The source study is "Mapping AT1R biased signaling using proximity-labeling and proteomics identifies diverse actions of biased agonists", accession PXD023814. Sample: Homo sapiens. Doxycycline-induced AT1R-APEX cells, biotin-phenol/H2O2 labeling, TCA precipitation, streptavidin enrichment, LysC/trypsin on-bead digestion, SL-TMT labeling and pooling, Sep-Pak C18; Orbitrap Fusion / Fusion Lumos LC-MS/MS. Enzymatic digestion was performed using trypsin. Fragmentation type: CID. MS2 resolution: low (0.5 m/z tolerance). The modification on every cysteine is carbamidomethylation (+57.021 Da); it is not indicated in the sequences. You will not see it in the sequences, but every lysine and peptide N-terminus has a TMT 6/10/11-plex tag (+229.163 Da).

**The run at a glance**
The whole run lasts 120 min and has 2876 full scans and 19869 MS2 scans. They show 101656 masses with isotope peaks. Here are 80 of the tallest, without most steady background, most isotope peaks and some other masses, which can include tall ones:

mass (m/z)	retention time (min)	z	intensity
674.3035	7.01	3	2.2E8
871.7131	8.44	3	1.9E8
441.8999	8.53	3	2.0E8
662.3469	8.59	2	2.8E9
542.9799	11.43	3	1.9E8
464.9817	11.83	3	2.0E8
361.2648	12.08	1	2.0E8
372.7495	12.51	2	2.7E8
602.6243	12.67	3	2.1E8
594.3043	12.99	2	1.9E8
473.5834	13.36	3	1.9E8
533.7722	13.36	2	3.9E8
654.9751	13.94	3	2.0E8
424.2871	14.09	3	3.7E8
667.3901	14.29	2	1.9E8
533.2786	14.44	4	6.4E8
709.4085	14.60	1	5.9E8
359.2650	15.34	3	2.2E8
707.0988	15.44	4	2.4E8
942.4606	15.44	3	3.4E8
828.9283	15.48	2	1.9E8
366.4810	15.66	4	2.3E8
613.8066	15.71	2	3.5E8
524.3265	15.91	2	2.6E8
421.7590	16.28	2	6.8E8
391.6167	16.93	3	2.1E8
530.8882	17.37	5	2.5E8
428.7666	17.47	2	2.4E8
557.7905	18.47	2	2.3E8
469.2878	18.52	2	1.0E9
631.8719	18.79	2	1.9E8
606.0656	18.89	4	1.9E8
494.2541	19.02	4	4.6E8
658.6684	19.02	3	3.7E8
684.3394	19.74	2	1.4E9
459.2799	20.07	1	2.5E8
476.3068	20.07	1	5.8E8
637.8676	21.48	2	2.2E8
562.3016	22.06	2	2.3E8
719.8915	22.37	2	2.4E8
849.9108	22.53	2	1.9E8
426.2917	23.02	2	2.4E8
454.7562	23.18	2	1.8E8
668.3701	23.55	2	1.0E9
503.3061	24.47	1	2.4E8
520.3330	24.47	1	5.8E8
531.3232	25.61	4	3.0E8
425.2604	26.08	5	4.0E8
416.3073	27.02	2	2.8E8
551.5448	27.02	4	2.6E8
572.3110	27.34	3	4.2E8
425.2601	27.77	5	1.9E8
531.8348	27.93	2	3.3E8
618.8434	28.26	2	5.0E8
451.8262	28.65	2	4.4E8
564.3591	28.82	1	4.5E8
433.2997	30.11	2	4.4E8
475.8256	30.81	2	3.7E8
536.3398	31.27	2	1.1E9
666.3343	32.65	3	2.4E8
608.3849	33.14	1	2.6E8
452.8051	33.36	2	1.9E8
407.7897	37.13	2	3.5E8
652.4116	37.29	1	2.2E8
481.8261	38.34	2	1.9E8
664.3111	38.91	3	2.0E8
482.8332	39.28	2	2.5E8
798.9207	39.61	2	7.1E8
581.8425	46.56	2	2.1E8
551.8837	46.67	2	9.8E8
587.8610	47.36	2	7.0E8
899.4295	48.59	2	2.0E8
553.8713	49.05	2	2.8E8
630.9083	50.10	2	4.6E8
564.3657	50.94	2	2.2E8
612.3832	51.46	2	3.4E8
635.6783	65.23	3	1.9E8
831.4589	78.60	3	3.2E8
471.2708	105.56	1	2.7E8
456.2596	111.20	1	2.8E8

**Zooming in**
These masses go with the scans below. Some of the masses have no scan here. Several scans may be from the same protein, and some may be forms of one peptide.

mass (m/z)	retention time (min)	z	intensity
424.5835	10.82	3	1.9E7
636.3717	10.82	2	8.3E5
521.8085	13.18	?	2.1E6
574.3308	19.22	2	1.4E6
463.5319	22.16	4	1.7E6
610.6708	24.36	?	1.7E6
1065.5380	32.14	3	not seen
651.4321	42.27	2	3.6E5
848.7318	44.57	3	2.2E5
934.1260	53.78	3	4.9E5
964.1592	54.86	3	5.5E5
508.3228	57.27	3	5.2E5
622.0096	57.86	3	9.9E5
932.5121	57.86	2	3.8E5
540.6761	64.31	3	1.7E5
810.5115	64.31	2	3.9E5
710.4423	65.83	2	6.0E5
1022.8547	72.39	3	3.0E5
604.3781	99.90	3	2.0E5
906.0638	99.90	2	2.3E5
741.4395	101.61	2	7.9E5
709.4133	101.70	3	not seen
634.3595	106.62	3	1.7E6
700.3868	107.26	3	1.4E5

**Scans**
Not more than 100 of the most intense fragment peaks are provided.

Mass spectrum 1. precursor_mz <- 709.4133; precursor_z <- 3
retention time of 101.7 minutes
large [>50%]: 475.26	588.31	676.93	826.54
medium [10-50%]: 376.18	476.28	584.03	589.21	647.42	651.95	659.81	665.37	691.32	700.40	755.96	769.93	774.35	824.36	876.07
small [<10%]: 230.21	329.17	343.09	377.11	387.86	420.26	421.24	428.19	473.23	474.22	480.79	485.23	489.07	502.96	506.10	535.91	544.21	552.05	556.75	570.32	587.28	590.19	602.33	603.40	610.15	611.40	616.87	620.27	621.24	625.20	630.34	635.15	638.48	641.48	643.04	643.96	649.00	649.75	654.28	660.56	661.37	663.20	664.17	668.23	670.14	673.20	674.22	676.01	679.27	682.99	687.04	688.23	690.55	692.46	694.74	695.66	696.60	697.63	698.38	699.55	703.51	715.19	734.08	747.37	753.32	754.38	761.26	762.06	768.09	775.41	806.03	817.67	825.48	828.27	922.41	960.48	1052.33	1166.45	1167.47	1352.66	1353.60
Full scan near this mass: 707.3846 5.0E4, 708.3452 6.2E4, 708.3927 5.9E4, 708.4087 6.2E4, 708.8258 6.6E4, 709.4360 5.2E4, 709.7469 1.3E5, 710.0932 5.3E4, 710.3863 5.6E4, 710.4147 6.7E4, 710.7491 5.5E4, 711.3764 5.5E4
Sequence: VVGPELPMNWWIVK
Estimated confidence: confident
Next best: none
Protein: KN motif and ankyrin repeat domain-containing protein 1 (KANK1, Q14678)
Peak identities: y1 = 376.18, y2 = 475.26, y3 = 588.31, y4 = 774.35, y5 = 960.48, y8 2+ = 651.95, b1 = 329.17, b2 = 428.19, b3 = 485.23, b6 = 824.36, b9 = 1166.45, b9 2+ = 584.03, b10 = 1352.66, b10 2+ = 676.93, b11 2+ = 769.93, b12 2+ = 826.54, b13 2+ = 876.07, y3-H2O = 570.32, y1 iso1 = 377.11, y2 iso1 = 476.28, y3 iso1 = 589.21, y4 iso1 = 775.41, b6 iso1 = 825.48, b9 iso1 = 1167.47, b10 iso1 = 1353.60

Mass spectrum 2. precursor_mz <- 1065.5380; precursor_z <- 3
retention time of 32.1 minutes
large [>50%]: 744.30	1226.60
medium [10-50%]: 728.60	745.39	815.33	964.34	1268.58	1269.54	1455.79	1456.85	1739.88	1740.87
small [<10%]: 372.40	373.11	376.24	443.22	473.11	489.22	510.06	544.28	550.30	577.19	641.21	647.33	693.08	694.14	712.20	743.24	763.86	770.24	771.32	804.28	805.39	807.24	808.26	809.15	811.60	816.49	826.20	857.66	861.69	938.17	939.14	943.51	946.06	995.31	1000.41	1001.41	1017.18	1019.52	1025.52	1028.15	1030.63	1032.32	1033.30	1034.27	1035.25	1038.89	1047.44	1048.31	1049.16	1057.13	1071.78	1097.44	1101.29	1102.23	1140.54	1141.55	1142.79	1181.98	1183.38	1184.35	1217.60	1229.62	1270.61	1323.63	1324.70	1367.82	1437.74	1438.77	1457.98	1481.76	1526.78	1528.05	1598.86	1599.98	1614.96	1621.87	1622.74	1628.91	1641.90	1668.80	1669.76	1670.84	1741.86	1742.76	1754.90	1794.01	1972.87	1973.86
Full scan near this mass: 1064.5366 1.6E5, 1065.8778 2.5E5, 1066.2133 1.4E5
Sequence: AAATPEPAMAQPDSTAPEGATGQAPPSSK
Estimated confidence: confident
Next best: none
Protein: CaM kinase-like vesicle-associated protein (CAMKV, Q8NCB2)
Peak identities: y1 = 376.24, y4 = 647.33, y5 = 744.30, y6 = 815.33, y7 = 943.51, y8 = 1000.41, y13 = 1455.79, y13 2+ = 728.60, y14 = 1526.78, y14 2+ = 763.86, y18 2+ = 964.34, y19 2+ = 1028.15, b3 = 443.22, b4 = 544.28, b5 = 641.21, b6 = 770.24, b10 = 1140.54, b11 = 1268.58, b15 = 1668.80, b16 = 1739.88, b20 2+ = 1047.44, y13-H2O = 1437.74, b16-H2O 2+ = 861.69, y5 iso1 = 745.39, b6 iso1 = 771.32, y6 iso1 = 816.49, b11 iso1 = 1269.54, y13 iso1 = 1456.85, b16 iso1 = 1740.87

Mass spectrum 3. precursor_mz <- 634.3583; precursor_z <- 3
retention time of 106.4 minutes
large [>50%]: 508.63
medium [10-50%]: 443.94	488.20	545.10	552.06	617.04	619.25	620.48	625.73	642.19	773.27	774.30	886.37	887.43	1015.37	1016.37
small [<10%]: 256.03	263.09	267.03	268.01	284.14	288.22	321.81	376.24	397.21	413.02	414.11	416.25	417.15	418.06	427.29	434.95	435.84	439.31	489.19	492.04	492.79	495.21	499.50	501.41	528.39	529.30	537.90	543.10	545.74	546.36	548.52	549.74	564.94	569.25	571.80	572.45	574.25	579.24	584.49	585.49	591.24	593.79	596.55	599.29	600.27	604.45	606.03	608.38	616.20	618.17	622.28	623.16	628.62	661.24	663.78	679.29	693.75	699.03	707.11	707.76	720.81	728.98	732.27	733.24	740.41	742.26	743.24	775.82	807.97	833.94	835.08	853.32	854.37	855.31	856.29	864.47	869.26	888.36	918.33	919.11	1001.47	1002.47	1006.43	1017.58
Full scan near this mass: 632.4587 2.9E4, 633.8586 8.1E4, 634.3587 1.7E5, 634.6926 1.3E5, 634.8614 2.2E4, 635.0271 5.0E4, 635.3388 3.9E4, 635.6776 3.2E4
Sequence: TTLPMLPWLMAEIR
Estimated confidence: confident
Next best: none
Protein: TBC1 domain family member 4 (TBC1D4, O60343)
Peak identities: y3 = 417.15, y4 = 488.20, y5 = 619.25, y6 = 732.27, y7 = 918.33, y8 = 1015.37, y8 2+ = 508.63, b3 = 545.10, b4 = 642.19, b5 = 773.27, b6 = 886.37, b7 2+ = 492.79, b8 2+ = 585.49, y3 iso1 = 418.06, b5 iso1 = 774.30

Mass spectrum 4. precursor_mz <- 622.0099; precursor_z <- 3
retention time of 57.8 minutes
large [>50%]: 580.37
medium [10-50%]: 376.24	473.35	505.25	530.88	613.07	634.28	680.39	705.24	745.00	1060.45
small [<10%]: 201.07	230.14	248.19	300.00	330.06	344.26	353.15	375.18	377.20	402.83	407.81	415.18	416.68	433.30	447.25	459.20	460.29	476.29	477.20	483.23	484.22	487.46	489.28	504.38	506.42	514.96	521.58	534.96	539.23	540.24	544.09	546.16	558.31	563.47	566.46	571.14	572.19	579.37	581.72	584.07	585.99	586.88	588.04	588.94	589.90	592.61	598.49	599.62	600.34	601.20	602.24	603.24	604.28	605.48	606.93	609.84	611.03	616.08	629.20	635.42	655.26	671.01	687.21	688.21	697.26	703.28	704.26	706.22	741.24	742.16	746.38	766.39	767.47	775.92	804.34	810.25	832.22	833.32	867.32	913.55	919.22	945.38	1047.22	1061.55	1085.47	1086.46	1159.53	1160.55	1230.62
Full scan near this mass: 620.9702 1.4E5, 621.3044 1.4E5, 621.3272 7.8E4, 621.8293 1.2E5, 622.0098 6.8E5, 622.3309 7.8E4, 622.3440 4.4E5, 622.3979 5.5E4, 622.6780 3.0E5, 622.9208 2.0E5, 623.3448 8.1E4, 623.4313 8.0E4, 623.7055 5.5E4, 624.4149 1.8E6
Sequence: CVLTELDVAEEK
Estimated confidence: confident
Next best: none
Protein: Y+L amino acid transporter 2 (SLC7A6, Q92536)
Peak identities: y1 = 376.24, y2 = 505.25, y3 = 634.28, y4 = 705.24, y4 2+ = 353.15, b2 = 489.28, b3 = 602.24, b4 = 703.28, b6 = 945.38, b6 2+ = 473.35, b7 = 1060.45, b7 2+ = 530.88, b8 = 1159.53, b8 2+ = 580.37, b10 2+ = 680.39, b11 2+ = 745.00, y1 iso1 = 377.20, y2 iso1 = 506.42, b3 iso1 = 603.24, y3 iso1 = 635.42, b4 iso1 = 704.26, y4 iso1 = 706.22, b7 iso1 = 1061.55, b8 iso1 = 1160.55

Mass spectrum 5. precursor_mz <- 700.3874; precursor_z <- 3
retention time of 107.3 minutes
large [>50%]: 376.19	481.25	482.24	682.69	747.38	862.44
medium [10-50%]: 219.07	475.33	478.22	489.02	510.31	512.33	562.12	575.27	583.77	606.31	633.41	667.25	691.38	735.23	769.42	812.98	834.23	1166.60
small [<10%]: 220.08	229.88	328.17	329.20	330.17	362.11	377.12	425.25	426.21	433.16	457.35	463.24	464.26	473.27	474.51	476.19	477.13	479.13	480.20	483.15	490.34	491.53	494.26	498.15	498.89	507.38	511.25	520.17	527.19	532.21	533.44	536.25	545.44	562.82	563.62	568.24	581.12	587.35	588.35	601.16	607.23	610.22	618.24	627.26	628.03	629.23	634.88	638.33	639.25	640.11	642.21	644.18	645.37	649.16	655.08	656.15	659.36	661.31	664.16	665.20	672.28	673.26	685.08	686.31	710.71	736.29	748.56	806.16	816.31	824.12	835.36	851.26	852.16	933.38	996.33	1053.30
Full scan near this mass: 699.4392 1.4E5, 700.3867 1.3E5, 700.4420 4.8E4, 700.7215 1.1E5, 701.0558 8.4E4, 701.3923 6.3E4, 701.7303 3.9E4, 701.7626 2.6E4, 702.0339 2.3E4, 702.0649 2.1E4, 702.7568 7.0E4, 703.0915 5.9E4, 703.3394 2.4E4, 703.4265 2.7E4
Sequence: SGMFCAIGIVVEMVK
Estimated confidence: probable
Next best: none
Protein: Receptor-type tyrosine-protein phosphatase kappa (PTPRK, Q15262)
Peak identities: y1 = 376.19, y2 = 475.33, y3 = 606.31, y4 = 735.23, y5 = 834.23, y10 2+ = 644.18, b7 = 996.33, b8 = 1053.30, b9 = 1166.60, b9 2+ = 583.77, b10 2+ = 633.41, b11 2+ = 682.69, b12 2+ = 747.38, b13 2+ = 812.98, b14 2+ = 862.44, y1 iso1 = 377.12, y2 iso1 = 476.19, y3 iso1 = 607.23, y4 iso1 = 736.29, y5 iso1 = 835.36

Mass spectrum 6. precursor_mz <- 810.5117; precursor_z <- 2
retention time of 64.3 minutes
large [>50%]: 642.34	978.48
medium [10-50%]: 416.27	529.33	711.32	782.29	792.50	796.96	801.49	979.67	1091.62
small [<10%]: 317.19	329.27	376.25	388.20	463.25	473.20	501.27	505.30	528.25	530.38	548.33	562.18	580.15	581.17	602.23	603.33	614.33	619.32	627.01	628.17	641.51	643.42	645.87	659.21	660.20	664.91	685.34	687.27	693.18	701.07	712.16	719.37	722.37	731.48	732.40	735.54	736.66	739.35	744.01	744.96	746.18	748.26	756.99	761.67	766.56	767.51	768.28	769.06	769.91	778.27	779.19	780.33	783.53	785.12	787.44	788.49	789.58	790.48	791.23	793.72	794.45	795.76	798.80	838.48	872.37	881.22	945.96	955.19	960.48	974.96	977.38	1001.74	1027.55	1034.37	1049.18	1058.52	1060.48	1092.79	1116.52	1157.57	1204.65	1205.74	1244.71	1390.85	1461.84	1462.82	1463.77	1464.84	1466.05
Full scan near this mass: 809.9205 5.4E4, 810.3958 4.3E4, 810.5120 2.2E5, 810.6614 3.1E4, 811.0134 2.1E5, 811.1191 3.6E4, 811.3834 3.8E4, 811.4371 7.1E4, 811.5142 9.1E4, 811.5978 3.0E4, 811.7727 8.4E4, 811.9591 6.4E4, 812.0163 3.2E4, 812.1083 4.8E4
Sequence: SVLIPVYGVSK
Estimated confidence: confident
Next best: none
Protein: Rho-related BTB domain-containing protein 3 (RHOBTB3, O94955)
Peak identities: y1 = 376.25, y2 = 463.25, y3 = 562.18, y4 = 619.32, y5 = 782.29, y7 = 978.48, y8 = 1091.62, y9 = 1204.65, b1 = 317.19, b2 = 416.27, b3 = 529.33, b4 = 642.34, b5 = 739.35, b6 = 838.48, b9 = 1157.57, b10 = 1244.71, y7-H2O = 960.48, a2 = 388.20, a3 = 501.27, a4 = 614.33, p-H2O 2+ = 801.49, b3 iso1 = 530.38, b4 iso1 = 643.42, y7 iso1 = 979.67, y8 iso1 = 1092.79, y9 iso1 = 1205.74

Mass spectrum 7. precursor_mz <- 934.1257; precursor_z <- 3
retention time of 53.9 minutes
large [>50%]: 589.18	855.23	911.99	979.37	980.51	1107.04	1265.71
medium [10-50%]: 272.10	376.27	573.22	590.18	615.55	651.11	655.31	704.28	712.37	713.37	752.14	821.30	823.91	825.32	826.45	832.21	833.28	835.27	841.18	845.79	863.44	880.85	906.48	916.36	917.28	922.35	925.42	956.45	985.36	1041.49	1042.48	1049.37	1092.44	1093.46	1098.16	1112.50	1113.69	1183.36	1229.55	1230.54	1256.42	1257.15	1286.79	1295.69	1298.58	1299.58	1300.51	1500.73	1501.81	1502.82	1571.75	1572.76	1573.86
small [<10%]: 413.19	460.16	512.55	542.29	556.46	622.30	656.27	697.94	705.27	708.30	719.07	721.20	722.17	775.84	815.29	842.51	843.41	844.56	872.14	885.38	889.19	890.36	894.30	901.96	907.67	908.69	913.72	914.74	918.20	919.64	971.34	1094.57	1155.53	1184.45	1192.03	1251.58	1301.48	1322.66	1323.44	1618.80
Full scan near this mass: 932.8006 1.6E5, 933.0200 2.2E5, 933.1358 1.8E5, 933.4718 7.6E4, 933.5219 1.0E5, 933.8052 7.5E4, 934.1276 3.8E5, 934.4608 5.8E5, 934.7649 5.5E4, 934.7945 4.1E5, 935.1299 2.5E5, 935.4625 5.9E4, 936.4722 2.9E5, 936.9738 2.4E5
Sequence: PGGTLGLSEAADSDAHLFQDSTEPR
Estimated confidence: confident
Next best: none
Protein: 182 kDa tankyrase-1-binding protein (TNKS1BP1, Q9C0C2)
Peak identities: y2 = 272.10, y5 = 589.18, y6 = 704.28, y7 = 832.21, y8 = 979.37, y9 = 1092.44, y10 = 1229.55, y11 = 1300.51, y12 2+ = 708.30, y13 2+ = 752.14, y16 2+ = 880.85, b4 = 542.29, b5 = 655.31, b6 = 712.37, b9 = 1041.49, b10 = 1112.50, b12 = 1298.58, b14 = 1500.73, b15 = 1571.75, b16 2+ = 855.23, y7-NH3 = 815.29, b16-H2O 2+ = 845.79, a3 = 413.19, a11 = 1155.53, b7 or y24 3+ = 825.32, y5 iso1 = 590.18, b5 iso1 = 656.27, y6 iso1 = 705.27, b6 iso1 = 713.37, y7 iso1 = 833.28, y8 iso1 = 980.51, b9 iso1 = 1042.48, y9 iso1 = 1093.46, y11 iso1 = 1301.48

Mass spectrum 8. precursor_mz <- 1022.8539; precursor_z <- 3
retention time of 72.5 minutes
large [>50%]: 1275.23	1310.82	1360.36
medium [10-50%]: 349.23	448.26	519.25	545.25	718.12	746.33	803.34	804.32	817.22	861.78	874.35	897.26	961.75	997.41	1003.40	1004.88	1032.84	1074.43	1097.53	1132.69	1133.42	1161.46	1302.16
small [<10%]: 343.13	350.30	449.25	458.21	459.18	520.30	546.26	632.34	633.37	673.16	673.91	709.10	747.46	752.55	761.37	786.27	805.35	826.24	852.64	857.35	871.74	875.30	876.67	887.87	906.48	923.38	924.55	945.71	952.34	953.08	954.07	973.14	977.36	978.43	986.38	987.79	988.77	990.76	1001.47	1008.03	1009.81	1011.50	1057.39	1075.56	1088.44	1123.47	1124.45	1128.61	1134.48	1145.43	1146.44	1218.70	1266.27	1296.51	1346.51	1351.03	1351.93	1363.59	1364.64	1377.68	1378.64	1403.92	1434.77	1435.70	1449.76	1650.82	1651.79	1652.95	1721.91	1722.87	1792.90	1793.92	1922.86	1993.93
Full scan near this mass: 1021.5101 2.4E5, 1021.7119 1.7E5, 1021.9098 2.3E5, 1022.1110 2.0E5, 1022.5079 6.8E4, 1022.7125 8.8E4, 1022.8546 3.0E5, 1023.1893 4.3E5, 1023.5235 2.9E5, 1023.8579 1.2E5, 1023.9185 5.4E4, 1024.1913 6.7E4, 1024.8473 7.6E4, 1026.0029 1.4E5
Sequence: LDSPPPSPITEASEAAEAAEAGNLAVSSR
Estimated confidence: confident
Next best: none
Protein: 182 kDa tankyrase-1-binding protein (TNKS1BP1, Q9C0C2)
Peak identities: y3 = 349.23, y4 = 448.26, y5 = 519.25, y6 = 632.34, y7 = 746.33, y8 = 803.34, y9 = 874.35, y10 = 1003.40, y11 = 1074.43, y12 = 1145.43, y14 2+ = 673.16, b1 = 343.13, b2 = 458.21, b3 = 545.25, b7 = 923.38, b9 = 1133.42, b11 = 1363.59, b12 = 1434.77, b14 = 1650.82, b15 = 1721.91, b15 2+ = 861.78, b16 = 1792.90, b16 2+ = 897.26, b17 2+ = 961.75, b18 2+ = 997.41, b19 2+ = 1032.84, b20 2+ = 1097.53, b21 2+ = 1132.69, b22 2+ = 1161.46, y9-NH3 = 857.35, y10-NH3 = 986.38, b16-H2O 2+ = 887.87, b17-H2O 2+ = 952.34, b21-H2O 2+ = 1123.47, y17 2+ or b14-H2O 2+ = 817.22, y3 iso1 = 350.30, y4 iso1 = 449.25, b2 iso1 = 459.18, y5 iso1 = 520.30, b3 iso1 = 546.26, y6 iso1 = 633.37, y7 iso1 = 747.46, y8 iso1 = 804.32, y9 iso1 = 875.30, y11 iso1 = 1075.56, b9 iso1 = 1134.48, y12 iso1 = 1146.44, b12 iso1 = 1435.70, b14 iso1 = 1651.79, b15 iso1 = 1722.87

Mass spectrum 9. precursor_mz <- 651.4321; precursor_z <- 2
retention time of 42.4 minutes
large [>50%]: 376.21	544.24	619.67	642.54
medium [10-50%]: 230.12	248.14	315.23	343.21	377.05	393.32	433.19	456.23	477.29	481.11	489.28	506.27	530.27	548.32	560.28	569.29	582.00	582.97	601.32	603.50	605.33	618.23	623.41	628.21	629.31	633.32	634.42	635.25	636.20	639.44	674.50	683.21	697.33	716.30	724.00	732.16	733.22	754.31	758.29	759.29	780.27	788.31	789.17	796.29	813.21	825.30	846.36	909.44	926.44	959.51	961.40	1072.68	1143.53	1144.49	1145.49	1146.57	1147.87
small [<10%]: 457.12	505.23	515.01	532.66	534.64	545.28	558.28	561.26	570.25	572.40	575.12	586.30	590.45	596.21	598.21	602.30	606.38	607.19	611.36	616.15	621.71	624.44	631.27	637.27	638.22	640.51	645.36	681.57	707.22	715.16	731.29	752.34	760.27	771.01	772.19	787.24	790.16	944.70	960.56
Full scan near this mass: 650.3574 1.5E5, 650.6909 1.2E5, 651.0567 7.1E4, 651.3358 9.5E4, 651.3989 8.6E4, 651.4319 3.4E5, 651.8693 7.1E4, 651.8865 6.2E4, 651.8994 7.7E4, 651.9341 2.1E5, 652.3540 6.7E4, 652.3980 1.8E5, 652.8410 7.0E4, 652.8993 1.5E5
Sequence: LLIQGATK
Estimated confidence: confident
Next best: none
Protein: Palladin (PALLD, Q8WX93)
Peak identities: y1 = 376.21, y2 = 477.29, y3 = 548.32, y4 = 605.33, y5 = 733.22, y6 = 846.36, y7 = 959.51, b1 = 343.21, b2 = 456.23, b3 = 569.29, b4 = 697.33, b5 = 754.31, b7 = 926.44, y3-H2O = 530.27, y5-NH3 = 716.30, b7-NH3 = 909.44, a1 = 315.23, p-H2O 2+ = 642.54, y1 iso1 = 377.05, b2 iso1 = 457.12, b3 iso1 = 570.25, y4 iso1 = 606.38, y7 iso1 = 960.56

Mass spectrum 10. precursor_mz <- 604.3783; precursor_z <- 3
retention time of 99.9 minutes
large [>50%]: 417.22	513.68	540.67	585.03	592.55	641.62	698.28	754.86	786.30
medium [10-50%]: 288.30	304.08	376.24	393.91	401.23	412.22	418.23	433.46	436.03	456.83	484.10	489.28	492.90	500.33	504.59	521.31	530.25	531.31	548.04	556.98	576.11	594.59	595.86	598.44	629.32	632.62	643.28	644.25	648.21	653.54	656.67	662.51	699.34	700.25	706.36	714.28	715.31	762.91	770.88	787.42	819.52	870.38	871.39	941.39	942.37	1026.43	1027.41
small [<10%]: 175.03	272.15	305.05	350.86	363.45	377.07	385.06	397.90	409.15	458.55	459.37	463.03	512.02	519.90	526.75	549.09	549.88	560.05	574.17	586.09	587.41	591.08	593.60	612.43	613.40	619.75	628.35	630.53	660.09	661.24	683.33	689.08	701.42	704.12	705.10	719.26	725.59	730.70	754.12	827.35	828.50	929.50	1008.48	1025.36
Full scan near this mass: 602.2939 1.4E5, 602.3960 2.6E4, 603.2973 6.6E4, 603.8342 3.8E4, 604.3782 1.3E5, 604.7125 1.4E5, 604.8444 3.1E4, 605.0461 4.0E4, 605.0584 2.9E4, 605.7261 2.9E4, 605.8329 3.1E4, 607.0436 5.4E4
Sequence: LLTAASPTIALLLER
Estimated confidence: confident
Next best: none
Protein: Protein scribble homolog (SCRIB, Q14160)
Peak identities: y1 = 175.03, y2 = 304.08, y3 = 417.22, y4 = 530.25, y5 = 643.28, y6 = 714.28, y7 = 827.35, y9 2+ = 513.68, y10 2+ = 556.98, y11 2+ = 592.55, b4 = 628.35, b6 = 786.30, b8 2+ = 492.90, b10 2+ = 585.03, b11 2+ = 641.62, b12 2+ = 698.28, b13 2+ = 754.86, p-H2O 3+ = 598.44, y3 iso1 = 418.23

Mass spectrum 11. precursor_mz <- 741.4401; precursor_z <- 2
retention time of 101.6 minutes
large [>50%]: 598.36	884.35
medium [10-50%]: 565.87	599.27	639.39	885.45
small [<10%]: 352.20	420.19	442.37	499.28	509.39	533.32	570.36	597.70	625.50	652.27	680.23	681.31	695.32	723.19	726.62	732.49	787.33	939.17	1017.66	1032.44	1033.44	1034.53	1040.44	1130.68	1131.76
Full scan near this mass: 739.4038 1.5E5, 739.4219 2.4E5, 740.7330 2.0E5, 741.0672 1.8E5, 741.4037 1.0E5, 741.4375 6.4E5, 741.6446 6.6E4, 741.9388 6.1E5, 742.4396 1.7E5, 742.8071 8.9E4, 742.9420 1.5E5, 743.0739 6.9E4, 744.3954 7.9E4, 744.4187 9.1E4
Sequence: VLGVPPPQIFW
Estimated confidence: confident
Next best: none
Protein: Palladin (PALLD, Q8WX93)
Peak identities: y2 = 352.20, y7 = 884.35, b4 = 598.36, b8 = 1017.66, b9 = 1130.68, a4 = 570.36, b4 iso1 = 599.27, y7 iso1 = 885.45, b9 iso1 = 1131.76

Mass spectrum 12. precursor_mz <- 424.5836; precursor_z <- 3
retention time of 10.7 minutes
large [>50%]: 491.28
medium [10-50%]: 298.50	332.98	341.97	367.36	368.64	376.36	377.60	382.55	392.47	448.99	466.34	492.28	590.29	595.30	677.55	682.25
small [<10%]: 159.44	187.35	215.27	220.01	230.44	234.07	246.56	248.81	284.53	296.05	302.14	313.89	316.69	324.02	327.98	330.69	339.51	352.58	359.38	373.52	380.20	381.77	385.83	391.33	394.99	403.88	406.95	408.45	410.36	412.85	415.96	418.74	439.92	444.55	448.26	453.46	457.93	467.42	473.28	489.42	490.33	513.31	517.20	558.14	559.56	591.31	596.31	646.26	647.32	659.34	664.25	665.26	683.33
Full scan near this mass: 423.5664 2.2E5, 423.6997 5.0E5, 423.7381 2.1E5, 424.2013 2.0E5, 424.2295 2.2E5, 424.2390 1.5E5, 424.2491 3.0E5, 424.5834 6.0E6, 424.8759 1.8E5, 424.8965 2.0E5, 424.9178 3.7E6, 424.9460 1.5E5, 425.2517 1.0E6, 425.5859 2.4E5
Sequence: HVESVDK
Estimated confidence: confident
Next best: none
Protein: Protein scribble homolog (SCRIB, Q14160)
Peak identities: y1 = 376.36, y2 = 491.28, y3 = 590.29, y4 = 677.55, y5 2+ = 403.88, b1 = 367.36, b2 = 466.34, b3 = 595.30, b3 2+ = 298.50, b4 = 682.25, b4 2+ = 341.97, b5 2+ = 391.33, b6 2+ = 448.99, b4-H2O 2+ = 332.98, b2 iso1 = 467.42, y2 iso1 = 492.28, y3 iso1 = 591.31, b3 iso1 = 596.31, b4 iso1 = 683.33

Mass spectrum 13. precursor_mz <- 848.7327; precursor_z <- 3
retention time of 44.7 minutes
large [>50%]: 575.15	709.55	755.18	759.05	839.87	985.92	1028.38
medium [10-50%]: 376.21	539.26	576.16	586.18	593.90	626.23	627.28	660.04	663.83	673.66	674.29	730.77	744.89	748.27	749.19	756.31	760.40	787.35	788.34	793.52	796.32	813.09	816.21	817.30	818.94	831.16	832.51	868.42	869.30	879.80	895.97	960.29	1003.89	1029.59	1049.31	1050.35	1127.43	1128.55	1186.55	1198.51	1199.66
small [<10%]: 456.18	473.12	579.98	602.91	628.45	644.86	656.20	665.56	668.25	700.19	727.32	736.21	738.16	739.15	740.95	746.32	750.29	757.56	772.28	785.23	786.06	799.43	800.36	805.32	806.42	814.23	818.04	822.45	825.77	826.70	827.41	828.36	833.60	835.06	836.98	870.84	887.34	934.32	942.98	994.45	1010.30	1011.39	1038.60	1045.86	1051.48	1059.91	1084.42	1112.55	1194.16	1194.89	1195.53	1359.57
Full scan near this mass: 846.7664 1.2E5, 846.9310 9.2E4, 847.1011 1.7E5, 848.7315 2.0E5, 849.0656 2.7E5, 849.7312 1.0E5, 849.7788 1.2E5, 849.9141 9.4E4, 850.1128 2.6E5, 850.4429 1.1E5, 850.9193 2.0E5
Sequence: ETDPDFDHCAVCIESYK
Estimated confidence: confident
Next best: none
Protein: E3 ubiquitin-protein ligase RNF130 (RNF130, Q86XS8)
Peak identities: y1 = 376.21, y2 = 539.26, y3 = 626.23, y4 = 755.18, y5 = 868.42, y6 = 1028.38, y7 = 1127.43, y8 = 1198.51, y10 2+ = 748.27, y12 2+ = 879.80, y14 2+ = 985.92, b3 = 575.15, b5 = 787.35, b6 = 934.32, b7 = 1049.31, b8 2+ = 593.90, b9 2+ = 673.66, b10 2+ = 709.55, b11 2+ = 759.05, b14 2+ = 960.29, y6-H2O = 1010.30, b10-H2O 2+ = 700.19, b3 iso1 = 576.16, y3 iso1 = 627.28, y4 iso1 = 756.31, b5 iso1 = 788.34, y5 iso1 = 869.30

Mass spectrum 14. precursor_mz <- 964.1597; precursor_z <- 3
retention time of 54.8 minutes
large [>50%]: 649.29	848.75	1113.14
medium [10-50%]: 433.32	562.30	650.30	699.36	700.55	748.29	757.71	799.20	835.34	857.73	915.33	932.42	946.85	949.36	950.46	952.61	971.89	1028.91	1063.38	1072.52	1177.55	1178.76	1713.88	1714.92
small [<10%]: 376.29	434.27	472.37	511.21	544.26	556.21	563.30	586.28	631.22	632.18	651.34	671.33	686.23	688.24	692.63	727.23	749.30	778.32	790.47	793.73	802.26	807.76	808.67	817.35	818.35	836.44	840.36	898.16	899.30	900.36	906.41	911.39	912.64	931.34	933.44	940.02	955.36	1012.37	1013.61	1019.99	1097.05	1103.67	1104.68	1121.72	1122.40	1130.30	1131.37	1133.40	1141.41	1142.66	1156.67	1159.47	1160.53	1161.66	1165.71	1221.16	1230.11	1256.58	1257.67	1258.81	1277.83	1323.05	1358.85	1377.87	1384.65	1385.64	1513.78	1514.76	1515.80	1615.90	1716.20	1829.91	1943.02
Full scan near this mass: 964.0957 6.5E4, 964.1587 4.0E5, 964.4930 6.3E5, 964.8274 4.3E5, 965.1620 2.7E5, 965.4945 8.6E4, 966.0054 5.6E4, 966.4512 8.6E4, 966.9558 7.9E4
Sequence: LENLPDTEDQETVDINSVSEGK
Estimated confidence: confident
Next best: none
Protein: STE20-like serine/threonine-protein kinase (SLK, Q9H2G2)
Peak identities: y1 = 376.29, y2 = 433.32, y3 = 562.30, y4 = 649.29, y5 = 748.29, y6 = 835.34, y7 = 949.36, y9 = 1177.55, y11 = 1377.87, y15 2+ = 940.02, b2 = 472.37, b3 = 586.28, b4 = 699.36, b6 = 911.39, b7 = 1012.37, b8 = 1141.41, b9 = 1256.58, b10 = 1384.65, b11 = 1513.78, b11 2+ = 757.71, b13 = 1713.88, b13 2+ = 857.73, b14 2+ = 915.33, b15 2+ = 971.89, b16 2+ = 1028.91, b18 2+ = 1121.72, y3-H2O = 544.26, y4-H2O = 631.22, y6-H2O = 817.35, y7-NH3 = 932.42, y9-H2O = 1159.47, y9-NH3 = 1160.53, b5-H2O = 778.32, b13-H2O 2+ = 848.75, b14-H2O 2+ or b14-NH3 2+ = 906.41, y2 iso1 = 434.27, y3 iso1 = 563.30, y4-H2O iso1 = 632.18, y4 iso1 = 650.30, b4 iso1 = 700.55, y5 iso1 = 749.30, y6 iso1 = 836.44, y7-NH3 iso1 = 933.44, y7 iso1 = 950.46, y9-NH3 iso1 = 1161.66, b9 iso1 = 1257.67

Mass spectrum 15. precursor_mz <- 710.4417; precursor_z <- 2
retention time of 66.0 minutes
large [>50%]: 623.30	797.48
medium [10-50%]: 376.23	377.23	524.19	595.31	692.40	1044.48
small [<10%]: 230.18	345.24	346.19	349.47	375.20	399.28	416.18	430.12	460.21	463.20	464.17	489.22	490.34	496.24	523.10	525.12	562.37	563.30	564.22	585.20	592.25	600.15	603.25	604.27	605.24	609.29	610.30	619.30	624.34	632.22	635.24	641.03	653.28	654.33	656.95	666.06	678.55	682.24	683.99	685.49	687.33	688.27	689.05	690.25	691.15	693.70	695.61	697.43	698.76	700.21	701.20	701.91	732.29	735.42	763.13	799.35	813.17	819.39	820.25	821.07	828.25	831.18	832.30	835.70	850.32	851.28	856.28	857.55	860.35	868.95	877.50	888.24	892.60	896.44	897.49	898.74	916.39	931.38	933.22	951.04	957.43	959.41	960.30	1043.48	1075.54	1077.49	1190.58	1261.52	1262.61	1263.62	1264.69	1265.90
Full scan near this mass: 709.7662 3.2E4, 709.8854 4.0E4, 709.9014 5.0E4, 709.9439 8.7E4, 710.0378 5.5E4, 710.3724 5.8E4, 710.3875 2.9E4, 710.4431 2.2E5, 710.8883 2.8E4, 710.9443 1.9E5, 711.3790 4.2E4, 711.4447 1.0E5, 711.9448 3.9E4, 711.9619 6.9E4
Sequence: FFVPPNIK
Estimated confidence: confident
Next best: none
Protein: E3 ubiquitin-protein ligase RNF130 (RNF130, Q86XS8)
Peak identities: y1 = 376.23, y2 = 489.22, y3 = 603.25, y5 = 797.48, y6 = 896.44, y7 = 1043.48, b2 = 524.19, b3 = 623.30, b6 = 931.38, b7 = 1044.48, a2 = 496.24, a3 = 595.31, a4 = 692.40, p-H2O 2+ = 701.20, b2 iso1 = 525.12, b3 iso1 = 624.34, y6 iso1 = 897.49

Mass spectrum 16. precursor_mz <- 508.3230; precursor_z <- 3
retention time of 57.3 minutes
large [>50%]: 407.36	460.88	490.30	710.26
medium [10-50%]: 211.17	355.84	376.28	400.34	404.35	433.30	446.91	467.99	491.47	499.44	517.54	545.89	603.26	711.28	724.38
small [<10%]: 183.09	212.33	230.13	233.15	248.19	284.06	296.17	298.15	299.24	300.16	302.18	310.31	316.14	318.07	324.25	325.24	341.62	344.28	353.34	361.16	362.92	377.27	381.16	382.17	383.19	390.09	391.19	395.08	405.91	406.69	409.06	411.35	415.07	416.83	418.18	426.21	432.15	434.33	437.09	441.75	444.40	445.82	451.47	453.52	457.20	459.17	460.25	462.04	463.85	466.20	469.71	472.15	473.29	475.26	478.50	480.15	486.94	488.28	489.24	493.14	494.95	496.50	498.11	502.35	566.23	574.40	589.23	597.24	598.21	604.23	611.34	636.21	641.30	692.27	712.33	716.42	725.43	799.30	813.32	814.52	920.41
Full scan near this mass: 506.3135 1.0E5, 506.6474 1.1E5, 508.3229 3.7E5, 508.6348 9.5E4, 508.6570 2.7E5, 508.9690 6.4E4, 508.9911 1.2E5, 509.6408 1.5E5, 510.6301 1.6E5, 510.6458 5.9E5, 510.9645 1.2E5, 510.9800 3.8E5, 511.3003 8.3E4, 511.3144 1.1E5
Sequence: MHVLPLIGGK
Estimated confidence: confident
Next best: none
Protein: PH domain leucine-rich repeat-containing protein phosphatase 1 (PHLPP1, O60346)
Peak identities: y1 = 376.28, y2 = 433.30, y3 = 490.30, y4 = 603.26, y5 = 716.42, y6 = 813.32, y6 2+ = 407.36, y7 2+ = 463.85, b2 = 498.11, b3 = 597.24, b4 = 710.26, b4 2+ = 355.84, b5 2+ = 404.35, b6 = 920.41, b6 2+ = 460.88, b7 2+ = 517.54, b8 2+ = 545.89, b9 2+ = 574.40, y1 iso1 = 377.27, y2 iso1 = 434.33, y3 iso1 = 491.47, b3 iso1 = 598.21, y4 iso1 = 604.23, b4 iso1 = 711.28, y6 iso1 = 814.52

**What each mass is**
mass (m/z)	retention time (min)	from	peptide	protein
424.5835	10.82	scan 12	HVESVDK	SCRIB
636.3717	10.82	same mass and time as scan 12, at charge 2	HVESVDK	SCRIB
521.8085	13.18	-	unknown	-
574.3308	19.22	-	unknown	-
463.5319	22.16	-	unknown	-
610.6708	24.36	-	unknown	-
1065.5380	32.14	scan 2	AAATPEPAMAQPDSTAPEGATGQAPPSSK	CAMKV
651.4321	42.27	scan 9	LLIQGATK	PALLD
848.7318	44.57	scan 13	ETDPDFDHCAVCIESYK	RNF130
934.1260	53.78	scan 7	PGGTLGLSEAADSDAHLFQDSTEPR	TNKS1BP1
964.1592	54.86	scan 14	LENLPDTEDQETVDINSVSEGK	SLK
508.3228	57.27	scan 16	MHVLPLIGGK	PHLPP1
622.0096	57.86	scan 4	CVLTELDVAEEK	SLC7A6
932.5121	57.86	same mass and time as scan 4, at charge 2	CVLTELDVAEEK	SLC7A6
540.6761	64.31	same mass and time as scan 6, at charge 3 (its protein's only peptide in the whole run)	SVLIPVYGVSK	RHOBTB3 (rests on one peptide)
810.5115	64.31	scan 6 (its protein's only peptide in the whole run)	SVLIPVYGVSK	RHOBTB3 (rests on one peptide)
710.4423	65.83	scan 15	FFVPPNIK	RNF130
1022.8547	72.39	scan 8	LDSPPPSPITEASEAAEAAEAGNLAVSSR	TNKS1BP1
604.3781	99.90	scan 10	LLTAASPTIALLLER	SCRIB
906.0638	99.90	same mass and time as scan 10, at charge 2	LLTAASPTIALLLER	SCRIB
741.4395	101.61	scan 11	VLGVPPPQIFW	PALLD
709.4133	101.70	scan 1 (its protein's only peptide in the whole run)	VVGPELPMNWWIVK	KANK1 (rests on one peptide)
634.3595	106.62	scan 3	TTLPMLPWLMAEIR	TBC1D4
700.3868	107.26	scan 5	SGMFCAIGIVVEMVK	PTPRK

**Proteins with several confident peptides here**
- Scans 7 and 8: 2 peptides of 182 kDa tankyrase-1-binding protein (TNKS1BP1, Q9C0C2). These scans cover residues 492-520 and 1590-1614 of its 1729 residues.
- Scans 9 and 11: 2 peptides of Palladin (PALLD, Q8WX93). These scans cover residues 1257-1267 and 1293-1300 of its 1383 residues.
- Scans 10 and 12: 2 peptides of Protein scribble homolog (SCRIB, Q14160). These scans cover residues 13-19 and 934-948 of its 1655 residues.
- Scans 13 and 15: 2 peptides of E3 ubiquitin-protein ligase RNF130 (RNF130, Q86XS8). These scans cover residues 95-102 and 256-272 of its 419 residues.